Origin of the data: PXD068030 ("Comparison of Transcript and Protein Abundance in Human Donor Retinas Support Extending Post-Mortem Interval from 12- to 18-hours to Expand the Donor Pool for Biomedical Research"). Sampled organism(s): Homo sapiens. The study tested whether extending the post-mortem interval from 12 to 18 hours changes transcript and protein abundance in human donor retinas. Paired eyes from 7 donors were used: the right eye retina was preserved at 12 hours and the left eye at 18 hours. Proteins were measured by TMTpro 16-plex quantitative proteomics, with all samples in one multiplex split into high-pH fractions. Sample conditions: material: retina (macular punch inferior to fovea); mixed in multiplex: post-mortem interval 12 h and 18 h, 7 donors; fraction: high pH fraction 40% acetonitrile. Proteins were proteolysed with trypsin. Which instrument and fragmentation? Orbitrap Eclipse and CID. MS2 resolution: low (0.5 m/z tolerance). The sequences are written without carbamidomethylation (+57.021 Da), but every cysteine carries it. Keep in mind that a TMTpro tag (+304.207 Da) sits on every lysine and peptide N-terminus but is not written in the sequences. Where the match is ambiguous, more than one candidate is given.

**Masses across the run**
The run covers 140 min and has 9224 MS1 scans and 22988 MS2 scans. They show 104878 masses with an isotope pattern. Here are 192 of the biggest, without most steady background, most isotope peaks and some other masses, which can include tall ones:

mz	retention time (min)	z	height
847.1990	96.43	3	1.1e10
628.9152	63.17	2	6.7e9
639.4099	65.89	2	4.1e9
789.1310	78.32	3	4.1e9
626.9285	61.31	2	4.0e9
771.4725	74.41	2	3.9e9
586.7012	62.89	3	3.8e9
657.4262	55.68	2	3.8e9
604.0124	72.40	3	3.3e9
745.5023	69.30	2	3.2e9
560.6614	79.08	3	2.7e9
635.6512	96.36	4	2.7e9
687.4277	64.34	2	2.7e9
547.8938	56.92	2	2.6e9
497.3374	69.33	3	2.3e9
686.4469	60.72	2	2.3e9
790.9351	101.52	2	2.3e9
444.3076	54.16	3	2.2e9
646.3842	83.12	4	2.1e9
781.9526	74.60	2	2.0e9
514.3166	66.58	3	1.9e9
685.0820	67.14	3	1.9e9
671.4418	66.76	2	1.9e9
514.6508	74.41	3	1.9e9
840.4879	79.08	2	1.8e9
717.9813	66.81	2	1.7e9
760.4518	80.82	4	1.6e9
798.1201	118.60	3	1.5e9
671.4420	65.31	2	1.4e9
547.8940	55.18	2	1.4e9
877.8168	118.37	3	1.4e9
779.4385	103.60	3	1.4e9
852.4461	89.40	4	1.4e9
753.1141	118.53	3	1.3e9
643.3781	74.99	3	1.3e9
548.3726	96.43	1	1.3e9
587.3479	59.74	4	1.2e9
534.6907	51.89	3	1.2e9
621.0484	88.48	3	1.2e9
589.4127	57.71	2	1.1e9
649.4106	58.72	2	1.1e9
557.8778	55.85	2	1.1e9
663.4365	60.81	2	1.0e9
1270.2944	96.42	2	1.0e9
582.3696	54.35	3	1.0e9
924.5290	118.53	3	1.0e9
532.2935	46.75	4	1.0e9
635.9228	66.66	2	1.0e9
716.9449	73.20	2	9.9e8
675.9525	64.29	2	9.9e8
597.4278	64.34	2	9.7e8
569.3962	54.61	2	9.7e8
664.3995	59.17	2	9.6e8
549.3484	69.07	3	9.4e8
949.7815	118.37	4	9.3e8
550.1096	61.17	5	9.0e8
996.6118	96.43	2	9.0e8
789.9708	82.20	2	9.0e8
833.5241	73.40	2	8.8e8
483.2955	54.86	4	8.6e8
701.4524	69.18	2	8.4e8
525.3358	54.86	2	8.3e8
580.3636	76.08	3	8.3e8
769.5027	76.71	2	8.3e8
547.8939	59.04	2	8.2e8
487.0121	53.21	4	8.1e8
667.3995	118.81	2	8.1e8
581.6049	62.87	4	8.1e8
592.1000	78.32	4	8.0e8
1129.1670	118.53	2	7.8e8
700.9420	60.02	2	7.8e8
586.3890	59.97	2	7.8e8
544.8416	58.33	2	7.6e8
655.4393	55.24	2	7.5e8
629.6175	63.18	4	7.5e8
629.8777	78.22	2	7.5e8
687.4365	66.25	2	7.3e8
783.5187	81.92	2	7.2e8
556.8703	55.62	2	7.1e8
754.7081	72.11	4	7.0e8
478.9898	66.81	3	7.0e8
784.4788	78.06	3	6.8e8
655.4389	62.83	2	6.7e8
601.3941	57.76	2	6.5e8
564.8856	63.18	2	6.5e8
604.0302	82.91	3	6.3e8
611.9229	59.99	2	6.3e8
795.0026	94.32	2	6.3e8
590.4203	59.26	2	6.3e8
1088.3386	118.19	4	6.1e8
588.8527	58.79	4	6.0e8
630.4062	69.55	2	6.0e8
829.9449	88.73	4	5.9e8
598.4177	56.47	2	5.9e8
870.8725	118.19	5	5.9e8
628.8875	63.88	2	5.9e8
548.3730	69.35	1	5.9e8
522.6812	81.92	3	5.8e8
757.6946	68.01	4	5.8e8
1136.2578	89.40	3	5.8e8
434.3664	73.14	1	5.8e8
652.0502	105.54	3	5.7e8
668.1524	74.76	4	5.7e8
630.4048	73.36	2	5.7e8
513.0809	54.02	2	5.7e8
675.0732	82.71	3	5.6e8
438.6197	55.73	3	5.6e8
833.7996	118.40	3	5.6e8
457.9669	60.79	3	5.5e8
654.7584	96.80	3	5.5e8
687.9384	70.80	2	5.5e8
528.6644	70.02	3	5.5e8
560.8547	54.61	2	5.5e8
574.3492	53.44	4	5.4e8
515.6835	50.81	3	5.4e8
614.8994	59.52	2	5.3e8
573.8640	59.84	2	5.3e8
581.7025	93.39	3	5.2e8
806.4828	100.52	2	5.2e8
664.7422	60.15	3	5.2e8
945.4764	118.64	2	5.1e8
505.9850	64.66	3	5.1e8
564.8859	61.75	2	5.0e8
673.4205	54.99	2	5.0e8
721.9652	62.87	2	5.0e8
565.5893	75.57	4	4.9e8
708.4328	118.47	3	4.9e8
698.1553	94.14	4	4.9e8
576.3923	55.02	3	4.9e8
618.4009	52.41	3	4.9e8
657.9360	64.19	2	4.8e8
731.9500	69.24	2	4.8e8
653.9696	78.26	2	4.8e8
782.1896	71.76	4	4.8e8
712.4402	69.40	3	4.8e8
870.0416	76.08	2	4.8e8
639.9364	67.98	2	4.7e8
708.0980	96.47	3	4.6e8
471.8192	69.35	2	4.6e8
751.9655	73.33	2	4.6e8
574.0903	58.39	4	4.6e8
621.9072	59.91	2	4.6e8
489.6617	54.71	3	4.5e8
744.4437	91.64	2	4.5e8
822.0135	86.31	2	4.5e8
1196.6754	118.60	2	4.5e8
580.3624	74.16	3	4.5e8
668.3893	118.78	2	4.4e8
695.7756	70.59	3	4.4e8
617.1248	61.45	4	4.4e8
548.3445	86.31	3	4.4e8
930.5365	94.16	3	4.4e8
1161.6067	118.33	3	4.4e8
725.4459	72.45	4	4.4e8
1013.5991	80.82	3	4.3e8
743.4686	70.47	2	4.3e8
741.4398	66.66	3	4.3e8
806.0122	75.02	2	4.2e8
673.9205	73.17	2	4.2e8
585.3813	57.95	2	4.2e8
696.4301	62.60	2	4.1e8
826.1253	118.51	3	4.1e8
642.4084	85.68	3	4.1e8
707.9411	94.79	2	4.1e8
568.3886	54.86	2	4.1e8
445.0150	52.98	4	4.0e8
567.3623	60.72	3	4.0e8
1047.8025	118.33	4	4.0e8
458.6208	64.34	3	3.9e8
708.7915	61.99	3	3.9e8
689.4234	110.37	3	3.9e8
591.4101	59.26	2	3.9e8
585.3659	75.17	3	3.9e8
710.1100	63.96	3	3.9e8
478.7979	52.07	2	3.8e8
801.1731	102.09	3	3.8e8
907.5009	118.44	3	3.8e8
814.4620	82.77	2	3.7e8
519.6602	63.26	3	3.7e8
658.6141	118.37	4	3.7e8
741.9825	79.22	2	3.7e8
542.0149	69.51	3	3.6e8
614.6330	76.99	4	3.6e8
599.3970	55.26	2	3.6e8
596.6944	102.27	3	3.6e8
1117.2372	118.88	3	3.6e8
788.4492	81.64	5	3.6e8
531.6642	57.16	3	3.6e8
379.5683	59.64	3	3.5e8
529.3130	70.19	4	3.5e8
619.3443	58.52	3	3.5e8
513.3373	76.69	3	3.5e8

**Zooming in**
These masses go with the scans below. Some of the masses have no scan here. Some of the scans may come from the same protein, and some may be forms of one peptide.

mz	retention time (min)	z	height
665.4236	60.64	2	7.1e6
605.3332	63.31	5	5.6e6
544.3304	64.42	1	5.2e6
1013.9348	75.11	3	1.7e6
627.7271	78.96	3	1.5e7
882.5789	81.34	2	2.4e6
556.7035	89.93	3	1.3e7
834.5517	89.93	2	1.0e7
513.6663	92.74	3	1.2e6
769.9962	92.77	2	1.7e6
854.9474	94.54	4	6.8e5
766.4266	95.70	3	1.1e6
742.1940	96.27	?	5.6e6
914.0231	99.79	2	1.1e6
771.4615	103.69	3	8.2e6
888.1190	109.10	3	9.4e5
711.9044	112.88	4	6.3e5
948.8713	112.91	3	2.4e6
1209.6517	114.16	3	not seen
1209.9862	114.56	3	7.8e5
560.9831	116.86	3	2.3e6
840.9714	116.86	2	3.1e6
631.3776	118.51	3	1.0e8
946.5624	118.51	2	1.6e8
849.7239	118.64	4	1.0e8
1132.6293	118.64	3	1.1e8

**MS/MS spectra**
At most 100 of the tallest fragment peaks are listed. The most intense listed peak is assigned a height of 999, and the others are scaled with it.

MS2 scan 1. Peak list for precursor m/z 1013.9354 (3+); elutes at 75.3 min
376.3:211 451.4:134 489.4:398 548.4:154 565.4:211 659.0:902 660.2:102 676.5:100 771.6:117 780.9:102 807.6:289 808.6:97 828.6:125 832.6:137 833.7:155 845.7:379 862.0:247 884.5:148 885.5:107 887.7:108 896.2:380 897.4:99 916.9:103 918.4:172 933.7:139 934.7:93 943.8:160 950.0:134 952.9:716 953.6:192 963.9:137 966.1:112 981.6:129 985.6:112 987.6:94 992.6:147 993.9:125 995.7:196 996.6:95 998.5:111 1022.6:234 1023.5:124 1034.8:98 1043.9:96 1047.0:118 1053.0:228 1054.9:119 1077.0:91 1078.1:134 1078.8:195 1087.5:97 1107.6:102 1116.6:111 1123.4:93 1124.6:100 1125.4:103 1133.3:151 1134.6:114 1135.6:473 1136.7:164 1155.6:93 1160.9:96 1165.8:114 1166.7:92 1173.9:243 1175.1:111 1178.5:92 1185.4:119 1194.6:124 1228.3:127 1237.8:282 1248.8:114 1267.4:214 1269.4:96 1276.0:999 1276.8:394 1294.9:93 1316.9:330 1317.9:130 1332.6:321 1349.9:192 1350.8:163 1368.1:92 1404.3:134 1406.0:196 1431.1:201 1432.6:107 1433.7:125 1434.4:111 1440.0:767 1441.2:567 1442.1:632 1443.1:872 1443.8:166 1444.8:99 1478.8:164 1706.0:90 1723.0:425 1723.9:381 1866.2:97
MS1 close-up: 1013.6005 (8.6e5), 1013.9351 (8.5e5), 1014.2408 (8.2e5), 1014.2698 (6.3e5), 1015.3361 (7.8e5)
Potential peptides: no reliable match

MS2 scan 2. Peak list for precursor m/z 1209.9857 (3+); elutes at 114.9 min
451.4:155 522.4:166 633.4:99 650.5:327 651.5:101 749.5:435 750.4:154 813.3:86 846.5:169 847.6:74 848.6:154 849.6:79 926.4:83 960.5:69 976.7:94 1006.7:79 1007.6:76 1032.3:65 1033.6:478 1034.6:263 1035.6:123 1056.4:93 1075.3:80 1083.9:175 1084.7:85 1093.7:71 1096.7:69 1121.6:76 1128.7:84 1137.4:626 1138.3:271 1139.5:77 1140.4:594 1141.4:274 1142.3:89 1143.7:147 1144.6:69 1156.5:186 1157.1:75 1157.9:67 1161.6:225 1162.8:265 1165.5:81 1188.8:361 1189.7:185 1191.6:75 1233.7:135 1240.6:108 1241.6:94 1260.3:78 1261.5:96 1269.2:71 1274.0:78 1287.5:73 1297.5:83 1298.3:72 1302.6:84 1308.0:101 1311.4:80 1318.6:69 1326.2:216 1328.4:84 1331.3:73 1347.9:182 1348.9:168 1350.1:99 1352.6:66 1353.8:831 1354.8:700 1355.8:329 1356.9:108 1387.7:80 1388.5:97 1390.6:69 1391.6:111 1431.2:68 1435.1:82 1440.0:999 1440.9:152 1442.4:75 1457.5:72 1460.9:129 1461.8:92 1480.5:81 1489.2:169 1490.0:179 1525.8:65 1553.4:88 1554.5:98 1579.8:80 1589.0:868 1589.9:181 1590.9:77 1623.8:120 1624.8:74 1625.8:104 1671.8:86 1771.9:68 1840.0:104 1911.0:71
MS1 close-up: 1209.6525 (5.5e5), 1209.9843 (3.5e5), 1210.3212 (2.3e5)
Potential peptides: {"TVDLLCSIFPCEVAQQ[Deamidated]LWQGQVVQAK selected as M+1": "80%", "TVDLLCSIFPCEVAQ[Deamidated]QLWQGQVVQAK selected as M+1": "10%"}
From: Guanylate cyclase soluble subunit alpha-1 (GUCY1A1, Q02108)
Matched peaks (first sequence):
451.4,y1+
522.4,y2+
633.4,y3-NH3+
650.5,y3+
651.5,y3+ 13C
749.5,y4+
750.4,y4+ 13C
846.5,b5+
847.6,b5+ 13C
848.6,y5+
849.6,y5+ 13C
976.7,y6+
1006.7,b6+
1033.6,y7+
1034.6,y7+ 13C
1093.7,b7+
1128.7,y17-H2O++
1137.4,y17++
1140.4,b17++
1143.7,y8-H2O+
1144.6,y8-H2O+ 13C
1161.6,y8+
1233.7,b18++
1297.5,b19++
1311.4,y20++
1326.2,b20++
1347.9,y9+
1348.9,y9+ 13C
1353.8,b9+
1354.8,b9+ 13C
1391.6,y21++
1440.0,b22++
1460.9,y10+
1461.8,y10+ 13C
1489.2,b23++
1579.8,b25-H2O++
1589.0,b25++
1589.9,y11+
1590.9,y11+ 13C

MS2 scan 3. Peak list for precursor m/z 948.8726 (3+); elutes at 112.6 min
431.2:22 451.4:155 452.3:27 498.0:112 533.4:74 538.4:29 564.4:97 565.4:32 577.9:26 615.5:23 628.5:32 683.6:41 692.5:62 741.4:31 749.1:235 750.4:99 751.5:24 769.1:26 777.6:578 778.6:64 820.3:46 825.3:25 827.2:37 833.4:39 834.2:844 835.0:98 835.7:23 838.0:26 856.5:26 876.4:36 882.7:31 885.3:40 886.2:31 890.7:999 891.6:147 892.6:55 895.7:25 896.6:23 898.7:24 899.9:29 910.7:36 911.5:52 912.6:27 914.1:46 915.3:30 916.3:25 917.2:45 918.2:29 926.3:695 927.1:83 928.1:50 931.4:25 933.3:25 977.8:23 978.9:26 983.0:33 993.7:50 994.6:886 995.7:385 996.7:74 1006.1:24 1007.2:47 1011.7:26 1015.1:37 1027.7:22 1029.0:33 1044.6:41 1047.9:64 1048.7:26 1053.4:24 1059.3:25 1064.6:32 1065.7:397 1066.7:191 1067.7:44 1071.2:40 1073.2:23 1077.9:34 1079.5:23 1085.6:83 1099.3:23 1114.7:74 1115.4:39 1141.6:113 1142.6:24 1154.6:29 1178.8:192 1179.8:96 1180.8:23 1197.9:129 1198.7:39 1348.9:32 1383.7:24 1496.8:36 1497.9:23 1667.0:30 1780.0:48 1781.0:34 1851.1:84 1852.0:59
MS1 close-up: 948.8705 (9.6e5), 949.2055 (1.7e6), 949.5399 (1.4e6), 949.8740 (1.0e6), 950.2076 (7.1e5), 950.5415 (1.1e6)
Potential peptides: {"YCIGLNETQLGIIAPFWLK": "99%"}
From: Enoyl-CoA delta isomerase 1, mitochondrial (ECI1, P42126)
Matched peaks:
451.4,y1+
452.3,y1+ 13C
498.0,y5++
564.4,y2+
565.4,y2+ 13C
692.5,b9++
741.4,b3+
749.1,b10++
750.4,y3+
751.5,y3+ 13C
777.6,b11++
834.2,b12++
890.7,b13++
910.7,y13++
911.5,b5+
912.6,b5+ 13C
926.3,b14++
994.6,y5+
995.7,y5+ 13C
1065.7,y6+
1066.7,y6+ 13C
1141.6,b17++
1154.6,b7+
1178.8,y7+
1179.8,y7+ 13C
1197.9,b18++
1348.9,y9+
1383.7,b9+
1496.8,b10+
1497.9,b10+ 13C
1667.0,b12+
1780.0,b13+
1781.0,b13+ 13C
1851.1,b14+
1852.0,b14+ 13C

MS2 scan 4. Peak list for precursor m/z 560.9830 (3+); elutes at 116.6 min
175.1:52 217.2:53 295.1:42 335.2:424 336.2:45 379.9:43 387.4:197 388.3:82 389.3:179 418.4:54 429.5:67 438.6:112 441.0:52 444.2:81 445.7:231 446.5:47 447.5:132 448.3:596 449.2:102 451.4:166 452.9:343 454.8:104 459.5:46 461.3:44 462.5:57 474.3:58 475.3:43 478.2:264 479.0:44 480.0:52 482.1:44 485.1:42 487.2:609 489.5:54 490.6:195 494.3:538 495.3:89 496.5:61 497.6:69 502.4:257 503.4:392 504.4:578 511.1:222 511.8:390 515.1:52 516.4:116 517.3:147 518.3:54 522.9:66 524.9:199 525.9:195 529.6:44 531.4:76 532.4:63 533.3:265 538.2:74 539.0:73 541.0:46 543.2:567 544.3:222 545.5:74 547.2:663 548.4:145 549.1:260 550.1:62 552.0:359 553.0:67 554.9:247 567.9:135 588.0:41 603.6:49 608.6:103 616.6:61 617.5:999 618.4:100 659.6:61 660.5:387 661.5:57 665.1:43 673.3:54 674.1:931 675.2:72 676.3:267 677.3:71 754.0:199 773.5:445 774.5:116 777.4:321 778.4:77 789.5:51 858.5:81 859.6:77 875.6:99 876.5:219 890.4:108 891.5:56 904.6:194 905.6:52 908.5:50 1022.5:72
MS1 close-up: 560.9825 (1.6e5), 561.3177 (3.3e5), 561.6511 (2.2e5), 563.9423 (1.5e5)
Potential peptides: {"LLELMTEVLCR": "99%"}
From: DNA-dependent protein kinase catalytic subunit (PRKDC, P78527)
Matched peaks:
175.1,y1+
335.2,y2+
389.3,y6++
418.4,b1+
448.3,y3+
449.2,y3+ 13C
452.9,b5++
454.8,y7++
494.3,b6-H2O++
502.4,y8-H2O++
503.4,a2+ or b6++
511.1,y8++
531.4,b2+
547.2,y4+
567.9,b7++
608.6,b8-H2O++
617.5,b8++
660.5,b3+
661.5,b3+ 13C
674.1,b9++
676.3,y5+
677.3,y5+ 13C
754.0,b10++
773.5,b4+
774.5,b4+ 13C
777.4,y6+
778.4,y6+ 13C
890.4,y7-H2O+
904.6,b5+
905.6,b5+ 13C
908.5,y7+

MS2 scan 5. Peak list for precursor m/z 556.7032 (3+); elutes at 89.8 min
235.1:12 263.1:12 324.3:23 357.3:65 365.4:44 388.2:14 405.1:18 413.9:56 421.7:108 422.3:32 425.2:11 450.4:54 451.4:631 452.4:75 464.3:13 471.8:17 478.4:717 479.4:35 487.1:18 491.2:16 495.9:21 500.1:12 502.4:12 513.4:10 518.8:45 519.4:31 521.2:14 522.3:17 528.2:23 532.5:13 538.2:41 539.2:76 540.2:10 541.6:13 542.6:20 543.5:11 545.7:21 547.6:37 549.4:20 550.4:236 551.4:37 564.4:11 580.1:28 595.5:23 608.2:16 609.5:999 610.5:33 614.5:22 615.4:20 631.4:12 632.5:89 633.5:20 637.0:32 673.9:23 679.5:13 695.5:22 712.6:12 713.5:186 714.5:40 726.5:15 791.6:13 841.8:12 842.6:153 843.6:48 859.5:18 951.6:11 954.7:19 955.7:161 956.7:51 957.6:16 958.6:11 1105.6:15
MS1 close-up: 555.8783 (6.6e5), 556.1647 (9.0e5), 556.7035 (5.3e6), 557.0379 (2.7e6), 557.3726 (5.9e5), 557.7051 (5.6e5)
Potential peptides: {"LTIPILYVK": "99%"}
From: Glycogen synthase kinase-3 alpha (GSK3A, P49840)
Matched peaks:
357.3,y3++
365.4,b4++
413.9,y4++
421.7,b5++
451.4,y1+
452.4,y1+ 13C
478.4,b6++
518.8,y6++
519.4,b2+
550.4,y2+
551.4,y2+ 13C
609.5,b8++
614.5,b3-H2O+
632.5,b3+
633.5,b3+ 13C
695.5,y3-H2O+
713.5,y3+
714.5,y3+ 13C
842.6,b5+
843.6,b5+ 13C
955.7,b6+
956.7,b6+ 13C

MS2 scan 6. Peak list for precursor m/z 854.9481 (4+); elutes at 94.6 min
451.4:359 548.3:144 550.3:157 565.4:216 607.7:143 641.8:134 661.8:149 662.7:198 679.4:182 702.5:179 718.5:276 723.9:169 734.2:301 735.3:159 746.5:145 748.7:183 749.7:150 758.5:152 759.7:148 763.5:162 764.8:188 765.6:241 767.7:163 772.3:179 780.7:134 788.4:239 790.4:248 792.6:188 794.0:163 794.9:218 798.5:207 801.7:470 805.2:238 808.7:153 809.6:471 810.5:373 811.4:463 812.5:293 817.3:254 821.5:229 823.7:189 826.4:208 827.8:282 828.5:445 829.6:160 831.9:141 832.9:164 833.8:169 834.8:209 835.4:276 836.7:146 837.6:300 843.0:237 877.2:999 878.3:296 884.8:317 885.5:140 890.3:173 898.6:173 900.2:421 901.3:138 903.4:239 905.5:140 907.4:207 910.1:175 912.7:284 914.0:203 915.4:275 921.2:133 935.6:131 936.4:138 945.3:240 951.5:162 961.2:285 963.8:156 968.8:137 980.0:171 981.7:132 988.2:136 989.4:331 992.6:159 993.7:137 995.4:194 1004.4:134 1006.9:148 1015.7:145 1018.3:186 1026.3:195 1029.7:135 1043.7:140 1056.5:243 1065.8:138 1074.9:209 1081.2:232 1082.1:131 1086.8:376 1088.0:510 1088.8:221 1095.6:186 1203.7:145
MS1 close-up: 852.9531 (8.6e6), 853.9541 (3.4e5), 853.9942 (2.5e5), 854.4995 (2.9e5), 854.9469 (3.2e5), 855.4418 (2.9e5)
Potential peptides: unidentified

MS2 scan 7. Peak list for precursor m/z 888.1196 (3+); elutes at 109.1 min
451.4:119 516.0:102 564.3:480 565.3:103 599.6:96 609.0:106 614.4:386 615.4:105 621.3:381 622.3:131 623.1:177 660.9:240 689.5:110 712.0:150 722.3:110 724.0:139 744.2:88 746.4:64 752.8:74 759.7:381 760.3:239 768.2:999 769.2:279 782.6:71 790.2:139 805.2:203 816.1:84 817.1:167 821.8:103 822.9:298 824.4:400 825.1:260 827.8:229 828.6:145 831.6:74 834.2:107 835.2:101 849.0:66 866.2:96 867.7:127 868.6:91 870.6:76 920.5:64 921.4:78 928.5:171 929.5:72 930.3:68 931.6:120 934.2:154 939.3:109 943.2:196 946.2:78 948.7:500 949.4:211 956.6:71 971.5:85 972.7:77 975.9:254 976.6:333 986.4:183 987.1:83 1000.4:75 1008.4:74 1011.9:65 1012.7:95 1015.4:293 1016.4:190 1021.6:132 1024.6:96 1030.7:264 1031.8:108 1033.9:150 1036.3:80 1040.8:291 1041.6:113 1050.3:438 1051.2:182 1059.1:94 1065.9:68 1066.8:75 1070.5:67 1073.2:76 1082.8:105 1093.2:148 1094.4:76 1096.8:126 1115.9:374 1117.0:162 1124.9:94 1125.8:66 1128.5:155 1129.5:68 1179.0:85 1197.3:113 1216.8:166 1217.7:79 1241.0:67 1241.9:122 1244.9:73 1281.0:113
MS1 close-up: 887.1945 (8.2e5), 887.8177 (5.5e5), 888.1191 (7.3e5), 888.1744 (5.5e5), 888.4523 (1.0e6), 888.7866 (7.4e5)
Potential peptides: {"ALSLGGQVWGNFLSCFGPEYR": "99%"}
From: Synaptic vesicle glycoprotein 2A (SV2A, Q7L0J3)
Matched peaks:
564.3,y4+
565.3,y4+ 13C
621.3,y5+
622.3,y5+ 13C
689.5,b4+
724.0,y12++
746.4,b5+
768.2,b12++
817.1,y13++
824.4,b13++
921.4,y15-H2O++
928.5,y7+
929.5,y7+ 13C
931.6,b7+
1012.7,b16-H2O++ or b8-H2O+
1015.4,y8+
1016.4,y8+ 13C
1021.6,b16++
1030.7,b8+
1031.8,b8+ 13C
1050.3,b17++
1128.5,y9+
1129.5,y9+ 13C

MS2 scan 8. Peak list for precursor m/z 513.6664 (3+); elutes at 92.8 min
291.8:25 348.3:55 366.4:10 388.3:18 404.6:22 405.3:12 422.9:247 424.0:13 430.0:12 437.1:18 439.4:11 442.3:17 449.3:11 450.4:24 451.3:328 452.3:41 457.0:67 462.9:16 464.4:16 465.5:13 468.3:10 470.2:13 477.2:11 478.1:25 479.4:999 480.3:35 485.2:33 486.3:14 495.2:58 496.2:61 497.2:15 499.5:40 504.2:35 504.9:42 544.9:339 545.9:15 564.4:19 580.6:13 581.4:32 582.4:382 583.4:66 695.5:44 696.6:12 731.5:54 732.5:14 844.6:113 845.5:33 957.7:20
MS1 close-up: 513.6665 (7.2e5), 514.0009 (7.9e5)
Potential peptides: {"ALLEIIMK": "98%"}
From: DnaJ homolog subfamily B member 14 (DNAJB14, Q8TBM8)
Matched peaks:
291.8,y2++
422.9,b5++
451.3,y1+
452.3,y1+ 13C
479.4,b6++
544.9,b7++
582.4,y2+
583.4,y2+ 13C
695.5,y3+
696.6,y3+ 13C
731.5,b4+
732.5,b4+ 13C
844.6,b5+
845.5,b5+ 13C
957.7,b6+

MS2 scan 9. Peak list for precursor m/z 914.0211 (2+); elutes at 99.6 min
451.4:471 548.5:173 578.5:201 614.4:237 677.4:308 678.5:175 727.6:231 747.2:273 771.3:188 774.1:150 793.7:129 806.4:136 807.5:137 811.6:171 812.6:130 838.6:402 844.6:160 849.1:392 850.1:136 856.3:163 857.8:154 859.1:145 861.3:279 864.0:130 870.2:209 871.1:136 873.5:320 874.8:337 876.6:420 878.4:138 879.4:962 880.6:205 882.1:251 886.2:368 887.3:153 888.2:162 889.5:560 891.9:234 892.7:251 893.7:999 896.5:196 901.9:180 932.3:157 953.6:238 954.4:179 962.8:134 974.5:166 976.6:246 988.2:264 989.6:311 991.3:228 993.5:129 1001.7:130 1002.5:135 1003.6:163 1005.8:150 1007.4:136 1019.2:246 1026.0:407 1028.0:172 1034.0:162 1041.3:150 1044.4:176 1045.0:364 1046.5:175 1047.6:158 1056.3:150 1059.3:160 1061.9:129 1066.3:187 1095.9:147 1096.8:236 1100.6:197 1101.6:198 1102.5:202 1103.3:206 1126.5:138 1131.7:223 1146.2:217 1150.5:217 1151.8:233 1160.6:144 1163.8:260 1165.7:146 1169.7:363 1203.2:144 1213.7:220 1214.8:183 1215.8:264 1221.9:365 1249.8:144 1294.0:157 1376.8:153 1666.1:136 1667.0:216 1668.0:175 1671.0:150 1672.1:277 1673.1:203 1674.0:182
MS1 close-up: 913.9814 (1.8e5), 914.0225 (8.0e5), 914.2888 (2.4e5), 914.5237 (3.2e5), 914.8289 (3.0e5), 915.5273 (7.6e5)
Potential peptides: no peptide assigned

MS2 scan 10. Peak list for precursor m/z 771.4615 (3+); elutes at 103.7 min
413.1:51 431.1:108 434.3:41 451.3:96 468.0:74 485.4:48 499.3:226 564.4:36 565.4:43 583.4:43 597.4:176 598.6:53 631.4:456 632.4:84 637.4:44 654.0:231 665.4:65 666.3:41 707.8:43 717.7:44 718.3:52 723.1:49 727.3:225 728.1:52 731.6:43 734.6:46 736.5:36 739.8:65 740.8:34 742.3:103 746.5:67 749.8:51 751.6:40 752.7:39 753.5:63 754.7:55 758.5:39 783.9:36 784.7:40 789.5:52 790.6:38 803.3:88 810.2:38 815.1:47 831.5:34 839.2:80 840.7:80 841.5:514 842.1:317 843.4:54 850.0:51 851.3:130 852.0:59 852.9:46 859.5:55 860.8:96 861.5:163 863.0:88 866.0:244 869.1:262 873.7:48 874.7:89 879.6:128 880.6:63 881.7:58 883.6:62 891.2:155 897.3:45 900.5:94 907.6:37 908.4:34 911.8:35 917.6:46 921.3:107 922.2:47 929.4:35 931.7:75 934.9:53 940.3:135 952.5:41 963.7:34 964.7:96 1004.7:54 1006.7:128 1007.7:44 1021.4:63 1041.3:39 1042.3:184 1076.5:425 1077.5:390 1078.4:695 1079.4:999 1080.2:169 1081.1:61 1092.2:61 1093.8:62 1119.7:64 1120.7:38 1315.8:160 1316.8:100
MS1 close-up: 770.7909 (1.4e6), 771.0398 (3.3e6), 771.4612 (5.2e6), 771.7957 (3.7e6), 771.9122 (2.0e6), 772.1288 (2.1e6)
Potential peptides: {"EMKPVIFLDVFLPR": "99%"}
From: DNA-dependent protein kinase catalytic subunit (PRKDC, P78527)
Matched peaks:
434.3,b1+
499.3,b3++
565.4,b2+
597.4,b5++
631.4,y5+
632.4,y5+ 13C
654.0,b6++
746.5,y6+
841.5,b9++
859.5,y7+
874.7,y12++
891.2,b10++
940.3,y13++
964.7,b11++
1006.7,y8+
1007.7,y8+ 13C
1119.7,y9+
1120.7,y9+ 13C
1315.8,y11+
1316.8,y11+ 13C

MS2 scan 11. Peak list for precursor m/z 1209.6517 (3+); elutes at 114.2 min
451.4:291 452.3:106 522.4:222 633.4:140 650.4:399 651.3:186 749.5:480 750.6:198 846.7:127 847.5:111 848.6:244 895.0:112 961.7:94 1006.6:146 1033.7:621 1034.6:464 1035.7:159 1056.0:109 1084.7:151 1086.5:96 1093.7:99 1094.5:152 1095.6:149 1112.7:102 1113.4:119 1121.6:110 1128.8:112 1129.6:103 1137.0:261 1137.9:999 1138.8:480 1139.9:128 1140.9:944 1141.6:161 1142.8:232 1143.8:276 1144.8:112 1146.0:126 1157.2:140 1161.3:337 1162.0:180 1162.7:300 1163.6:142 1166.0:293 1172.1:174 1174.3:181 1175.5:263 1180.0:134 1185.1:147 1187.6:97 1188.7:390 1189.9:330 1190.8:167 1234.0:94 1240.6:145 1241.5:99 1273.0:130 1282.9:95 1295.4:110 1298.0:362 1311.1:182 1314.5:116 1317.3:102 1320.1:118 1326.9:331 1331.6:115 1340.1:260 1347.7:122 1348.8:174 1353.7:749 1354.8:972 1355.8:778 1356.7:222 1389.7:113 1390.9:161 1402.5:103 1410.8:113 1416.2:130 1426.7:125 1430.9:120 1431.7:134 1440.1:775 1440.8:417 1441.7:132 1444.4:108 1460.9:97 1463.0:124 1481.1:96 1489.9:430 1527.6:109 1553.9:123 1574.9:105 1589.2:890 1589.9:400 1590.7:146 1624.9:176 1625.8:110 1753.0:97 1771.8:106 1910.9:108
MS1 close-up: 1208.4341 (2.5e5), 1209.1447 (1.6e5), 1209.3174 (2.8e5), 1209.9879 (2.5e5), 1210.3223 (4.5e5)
Potential peptides: {"TVDLLCSIFPCEVAQQLWQGQVVQAK selected as M+1": "70%", "TVDLLCSIFPCEVAQQ[Deamidated]LWQGQVVQAK": "10%", "TVDLLCSIFPCEVAQQLWQ[Deamidated]GQVVQAK": "10%"}
The 1 Da shift has two readings: isotope or deamidation.
From: Guanylate cyclase soluble subunit alpha-1 (GUCY1A1, Q02108)
Matched peaks (first sequence):
451.4,y1+
452.3,y1+ 13C
522.4,y2+
633.4,y3-NH3+
650.4,y3+
651.3,y3+ 13C
749.5,y4+
750.6,y4+ 13C
846.7,b5+
848.6,y5+
895.0,y13++
1006.6,b6+
1033.7,y7+
1034.6,y7+ 13C
1093.7,b7+
1188.7,b8-H2O+
1347.7,y9+
1353.7,b9+
1389.7,b21++
1390.9,y21++
1460.9,y10+

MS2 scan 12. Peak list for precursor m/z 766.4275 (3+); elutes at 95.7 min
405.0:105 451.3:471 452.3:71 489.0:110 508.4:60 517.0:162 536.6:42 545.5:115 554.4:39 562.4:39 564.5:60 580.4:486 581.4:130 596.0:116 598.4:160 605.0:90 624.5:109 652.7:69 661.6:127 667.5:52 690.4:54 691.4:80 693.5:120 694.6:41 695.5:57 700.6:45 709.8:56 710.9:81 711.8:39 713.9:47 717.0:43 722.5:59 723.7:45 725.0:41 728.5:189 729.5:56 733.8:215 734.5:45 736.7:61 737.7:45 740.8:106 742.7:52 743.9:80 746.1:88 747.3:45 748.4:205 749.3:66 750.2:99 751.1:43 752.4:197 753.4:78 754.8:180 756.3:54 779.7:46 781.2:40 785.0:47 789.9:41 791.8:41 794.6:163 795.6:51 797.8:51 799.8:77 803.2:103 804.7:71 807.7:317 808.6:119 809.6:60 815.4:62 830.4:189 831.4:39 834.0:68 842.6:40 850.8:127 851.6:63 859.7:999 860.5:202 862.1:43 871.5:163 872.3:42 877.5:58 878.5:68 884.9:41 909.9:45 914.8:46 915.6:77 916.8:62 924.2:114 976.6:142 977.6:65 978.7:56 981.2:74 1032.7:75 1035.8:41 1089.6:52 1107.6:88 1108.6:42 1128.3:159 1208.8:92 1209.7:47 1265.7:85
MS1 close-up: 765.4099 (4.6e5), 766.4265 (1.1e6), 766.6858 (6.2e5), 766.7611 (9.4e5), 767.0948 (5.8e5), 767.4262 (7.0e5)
Potential peptides: {"ILCWVMTGPQNLEK": "99%"}
From: Glycoprotein-N-acetylgalactosamine 3-beta-galactosyltransferase 1 (C1GALT1, Q9NS00)
Matched peaks:
451.3,y1+
452.3,y1+ 13C
489.0,b5++
517.0,y6++
545.5,y7++
562.4,y2-H2O+
580.4,y2+
581.4,y2+ 13C
596.0,y8++ or b7-H2O++
605.0,b7++
624.5,b8-H2O++
661.6,y9++
691.4,b3+
693.5,y3+
694.6,y3+ 13C
710.9,y10++
746.1,b10++
803.2,b11++
807.7,y4+
808.6,y4+ 13C
859.7,b12++
877.5,b4+
924.2,b13++
976.6,b5+
977.6,b5+ 13C
1032.7,y6+
1107.6,b6+
1108.6,b6+ 13C
1208.8,b7+
1209.7,b7+ 13C
1265.7,b8+

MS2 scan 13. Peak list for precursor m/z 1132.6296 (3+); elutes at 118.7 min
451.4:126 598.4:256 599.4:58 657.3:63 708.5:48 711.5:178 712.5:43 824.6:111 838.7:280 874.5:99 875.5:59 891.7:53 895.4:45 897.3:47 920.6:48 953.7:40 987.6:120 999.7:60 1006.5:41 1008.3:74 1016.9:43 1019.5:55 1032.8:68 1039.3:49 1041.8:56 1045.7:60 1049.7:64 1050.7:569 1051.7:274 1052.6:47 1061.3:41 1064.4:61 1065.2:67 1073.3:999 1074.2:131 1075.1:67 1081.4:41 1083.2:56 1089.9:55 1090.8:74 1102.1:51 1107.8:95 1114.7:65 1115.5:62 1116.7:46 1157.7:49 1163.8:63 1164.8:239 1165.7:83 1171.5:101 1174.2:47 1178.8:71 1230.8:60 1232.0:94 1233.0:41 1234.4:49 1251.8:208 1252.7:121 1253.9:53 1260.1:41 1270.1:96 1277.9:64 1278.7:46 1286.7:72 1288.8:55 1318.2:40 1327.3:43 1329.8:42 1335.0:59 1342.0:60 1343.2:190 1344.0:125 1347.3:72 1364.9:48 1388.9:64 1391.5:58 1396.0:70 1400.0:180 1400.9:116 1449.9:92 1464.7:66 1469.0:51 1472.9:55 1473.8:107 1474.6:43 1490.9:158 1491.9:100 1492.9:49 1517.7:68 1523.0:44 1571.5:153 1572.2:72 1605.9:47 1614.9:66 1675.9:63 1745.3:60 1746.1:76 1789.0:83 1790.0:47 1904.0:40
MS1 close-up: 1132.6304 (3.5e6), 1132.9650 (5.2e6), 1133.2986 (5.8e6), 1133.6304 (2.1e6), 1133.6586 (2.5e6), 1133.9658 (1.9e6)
Potential peptides: {"LDQGGVIQDFINALDQLSNPELLFK": "99%"}
From: DNA-dependent protein kinase catalytic subunit (PRKDC, P78527)
Matched peaks:
451.4,y1+
598.4,y2+
599.4,y2+ 13C
711.5,y3+
712.5,y3+ 13C
824.6,y4+
838.7,b13++
874.5,b6+
875.5,b6+ 13C
987.6,b7+
1032.8,y6-H2O+
1050.7,y6+
1051.7,y6+ 13C
1073.3,b17++
1107.8,b18-H2O++
1164.8,y7+
1165.7,y7+ 13C
1230.8,b9+
1251.8,y8+
1252.7,y8+ 13C
1286.7,b21++
1343.2,b22++
1364.9,y9+
1400.0,b23++
1472.9,b11-H2O+
1490.9,b11+
1491.9,b11+ 13C
1675.9,b13+
1789.0,b14+
1790.0,b14+ 13C
1904.0,b15+

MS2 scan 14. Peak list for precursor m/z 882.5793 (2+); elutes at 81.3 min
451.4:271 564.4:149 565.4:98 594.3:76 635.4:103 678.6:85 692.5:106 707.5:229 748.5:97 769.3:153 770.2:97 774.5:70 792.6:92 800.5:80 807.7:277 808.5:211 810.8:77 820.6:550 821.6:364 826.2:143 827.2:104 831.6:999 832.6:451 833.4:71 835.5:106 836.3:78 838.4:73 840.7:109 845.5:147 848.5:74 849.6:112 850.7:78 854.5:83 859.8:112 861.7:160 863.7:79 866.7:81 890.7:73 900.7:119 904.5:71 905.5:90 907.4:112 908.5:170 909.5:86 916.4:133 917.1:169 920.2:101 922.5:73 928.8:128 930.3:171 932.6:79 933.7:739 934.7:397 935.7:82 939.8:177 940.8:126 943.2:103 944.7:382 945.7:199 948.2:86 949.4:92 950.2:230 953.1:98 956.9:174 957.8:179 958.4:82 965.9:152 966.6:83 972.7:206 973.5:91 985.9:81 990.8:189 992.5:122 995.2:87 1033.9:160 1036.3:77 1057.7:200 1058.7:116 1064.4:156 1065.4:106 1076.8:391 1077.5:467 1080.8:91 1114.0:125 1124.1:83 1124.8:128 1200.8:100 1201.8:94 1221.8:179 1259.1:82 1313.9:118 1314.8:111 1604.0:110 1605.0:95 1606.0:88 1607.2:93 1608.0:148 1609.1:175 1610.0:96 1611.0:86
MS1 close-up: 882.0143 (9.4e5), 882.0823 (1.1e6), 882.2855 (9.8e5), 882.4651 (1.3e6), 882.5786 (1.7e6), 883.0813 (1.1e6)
Potential peptides: {"TTSLILPGIIK": "98%"}
From: Guanylate cyclase soluble subunit alpha-1 (GUCY1A1, Q02108)
Matched peaks:
451.4,y1+
564.4,y2+
594.3,b3+
707.5,b4+
820.6,b5+
821.6,b5+ 13C
831.6,y5+
832.6,y5+ 13C
933.7,b6+
934.7,b6+ 13C
944.7,y6+
945.7,y6+ 13C
1057.7,y7+
1058.7,y7+ 13C
1200.8,b9+
1201.8,b9+ 13C
1313.9,b10+
1314.8,b10+ 13C

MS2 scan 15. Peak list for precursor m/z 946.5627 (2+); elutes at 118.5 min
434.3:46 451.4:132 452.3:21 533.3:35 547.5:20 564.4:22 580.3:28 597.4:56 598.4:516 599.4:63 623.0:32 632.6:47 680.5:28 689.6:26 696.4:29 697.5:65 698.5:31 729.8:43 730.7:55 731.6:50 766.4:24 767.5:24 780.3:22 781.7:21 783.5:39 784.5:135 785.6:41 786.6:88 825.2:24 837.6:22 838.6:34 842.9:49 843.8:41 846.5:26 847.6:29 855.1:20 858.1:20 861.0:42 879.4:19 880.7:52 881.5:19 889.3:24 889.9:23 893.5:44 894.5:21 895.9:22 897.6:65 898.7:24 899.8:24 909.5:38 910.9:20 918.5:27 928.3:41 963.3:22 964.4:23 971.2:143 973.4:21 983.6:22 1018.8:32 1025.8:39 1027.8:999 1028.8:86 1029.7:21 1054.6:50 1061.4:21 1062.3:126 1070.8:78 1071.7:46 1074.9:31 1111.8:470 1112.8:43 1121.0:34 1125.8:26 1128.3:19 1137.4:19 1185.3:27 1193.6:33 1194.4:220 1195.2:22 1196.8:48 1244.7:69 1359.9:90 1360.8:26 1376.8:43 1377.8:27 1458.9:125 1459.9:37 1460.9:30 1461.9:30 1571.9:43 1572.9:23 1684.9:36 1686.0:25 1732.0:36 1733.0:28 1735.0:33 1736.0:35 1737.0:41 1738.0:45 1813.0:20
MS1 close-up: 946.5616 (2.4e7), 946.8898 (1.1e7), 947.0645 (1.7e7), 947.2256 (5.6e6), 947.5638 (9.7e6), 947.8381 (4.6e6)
Potential peptides: {"EVYAAAAEVLGLILR": "98%"}
From: DNA-dependent protein kinase catalytic subunit (PRKDC, P78527)
Matched peaks:
434.3,b1+
533.3,b2+
598.4,y12++
696.4,b3+
783.5,y7+
838.6,b5+
909.5,b6+
983.6,y9+
1054.6,y10+
1125.8,y11+
1196.8,y12+
1359.9,y13+
1458.9,y14+
1459.9,y14+ 13C

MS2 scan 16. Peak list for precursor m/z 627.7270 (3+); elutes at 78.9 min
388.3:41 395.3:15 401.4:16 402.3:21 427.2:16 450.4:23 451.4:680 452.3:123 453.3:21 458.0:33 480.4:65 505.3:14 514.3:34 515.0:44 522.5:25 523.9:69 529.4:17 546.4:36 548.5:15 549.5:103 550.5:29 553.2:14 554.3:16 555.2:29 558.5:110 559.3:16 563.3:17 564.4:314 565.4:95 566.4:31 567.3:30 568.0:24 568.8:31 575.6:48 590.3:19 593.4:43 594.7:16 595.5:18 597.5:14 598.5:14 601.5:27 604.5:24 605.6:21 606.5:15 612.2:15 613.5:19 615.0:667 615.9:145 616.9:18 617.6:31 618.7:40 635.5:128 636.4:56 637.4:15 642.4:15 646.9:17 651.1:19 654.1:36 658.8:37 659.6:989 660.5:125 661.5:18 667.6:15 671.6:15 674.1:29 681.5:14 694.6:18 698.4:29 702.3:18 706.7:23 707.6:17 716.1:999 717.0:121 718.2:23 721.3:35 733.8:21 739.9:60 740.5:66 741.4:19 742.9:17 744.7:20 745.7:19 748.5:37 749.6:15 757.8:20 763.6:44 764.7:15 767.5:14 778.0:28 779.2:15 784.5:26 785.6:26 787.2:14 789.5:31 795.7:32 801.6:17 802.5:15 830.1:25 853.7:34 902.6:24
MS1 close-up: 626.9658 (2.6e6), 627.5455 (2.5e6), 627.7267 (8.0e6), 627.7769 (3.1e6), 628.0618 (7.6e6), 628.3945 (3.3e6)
Potential peptides: {"ASAALALGSSLALK": "99%"}
From: Synaptic vesicle glycoprotein 2A (SV2A, Q7L0J3)
Matched peaks:
451.4,y1+
452.3,y1+ 13C
558.5,b10-H2O++
564.4,y2+
565.4,y2+ 13C
615.0,b11-H2O++
635.5,y3+
636.4,y3+ 13C
659.6,b12++
716.1,b13++
748.5,y4+
749.6,y4+ 13C
789.5,b6+
902.6,b7+

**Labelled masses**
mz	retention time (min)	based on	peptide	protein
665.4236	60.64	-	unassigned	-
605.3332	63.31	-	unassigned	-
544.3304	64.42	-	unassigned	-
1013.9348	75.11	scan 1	unassigned	-
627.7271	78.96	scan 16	ASAALALGSSLALK	SV2A
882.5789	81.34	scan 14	TTSLILPGIIK	GUCY1A1
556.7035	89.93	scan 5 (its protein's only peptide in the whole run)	LTIPILYVK	GSK3A (rests on one peptide)
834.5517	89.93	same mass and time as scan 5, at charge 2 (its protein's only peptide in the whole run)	LTIPILYVK	GSK3A (rests on one peptide)
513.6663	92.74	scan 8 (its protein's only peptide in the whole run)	ALLEIIMK	DNAJB14 (rests on one peptide)
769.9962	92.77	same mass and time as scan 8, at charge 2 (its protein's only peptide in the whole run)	ALLEIIMK	DNAJB14 (rests on one peptide)
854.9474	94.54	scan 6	unassigned	-
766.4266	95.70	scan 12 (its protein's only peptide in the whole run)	ILCWVMTGPQNLEK	C1GALT1 (rests on one peptide)
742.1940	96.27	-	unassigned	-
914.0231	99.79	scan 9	unassigned	-
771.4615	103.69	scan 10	EMKPVIFLDVFLPR	PRKDC
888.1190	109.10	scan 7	ALSLGGQVWGNFLSCFGPEYR	SV2A
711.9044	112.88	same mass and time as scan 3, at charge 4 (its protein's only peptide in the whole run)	YCIGLNETQLGIIAPFWLK	ECI1 (rests on one peptide)
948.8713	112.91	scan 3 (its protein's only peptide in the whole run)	YCIGLNETQLGIIAPFWLK	ECI1 (rests on one peptide)
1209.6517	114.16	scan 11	TVDLLCSIFPCEVAQQLWQGQVVQAK selected as M+1 (uncertain)	GUCY1A1
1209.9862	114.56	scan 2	TVDLLCSIFPCEVAQQ[Deamidated]LWQGQVVQAK selected as M+1 (uncertain)	GUCY1A1
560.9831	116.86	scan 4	LLELMTEVLCR	PRKDC
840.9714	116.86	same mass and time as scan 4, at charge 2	LLELMTEVLCR	PRKDC
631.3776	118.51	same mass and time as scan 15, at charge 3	EVYAAAAEVLGLILR	PRKDC
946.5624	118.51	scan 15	EVYAAAAEVLGLILR	PRKDC
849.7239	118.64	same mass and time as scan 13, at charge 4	LDQGGVIQDFINALDQLSNPELLFK	PRKDC
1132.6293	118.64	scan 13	LDQGGVIQDFINALDQLSNPELLFK	PRKDC

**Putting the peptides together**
- Scans 2, 11 and 14: 2 peptides of Guanylate cyclase soluble subunit alpha-1 (GUCY1A1, Q02108). These scans cover residues 210-220 and 450-475 of its 690 residues.
- Scans 4, 10, 13 and 15: 4 peptides of DNA-dependent protein kinase catalytic subunit (PRKDC, P78527). These scans cover residues 900-913, 1758-1768, 2314-2328 and 3562-3586 of its 4128 residues.
- Scans 7 and 16: 2 peptides of Synaptic vesicle glycoprotein 2A (SV2A, Q7L0J3). These scans cover residues 424-444 and 719-732 of its 742 residues.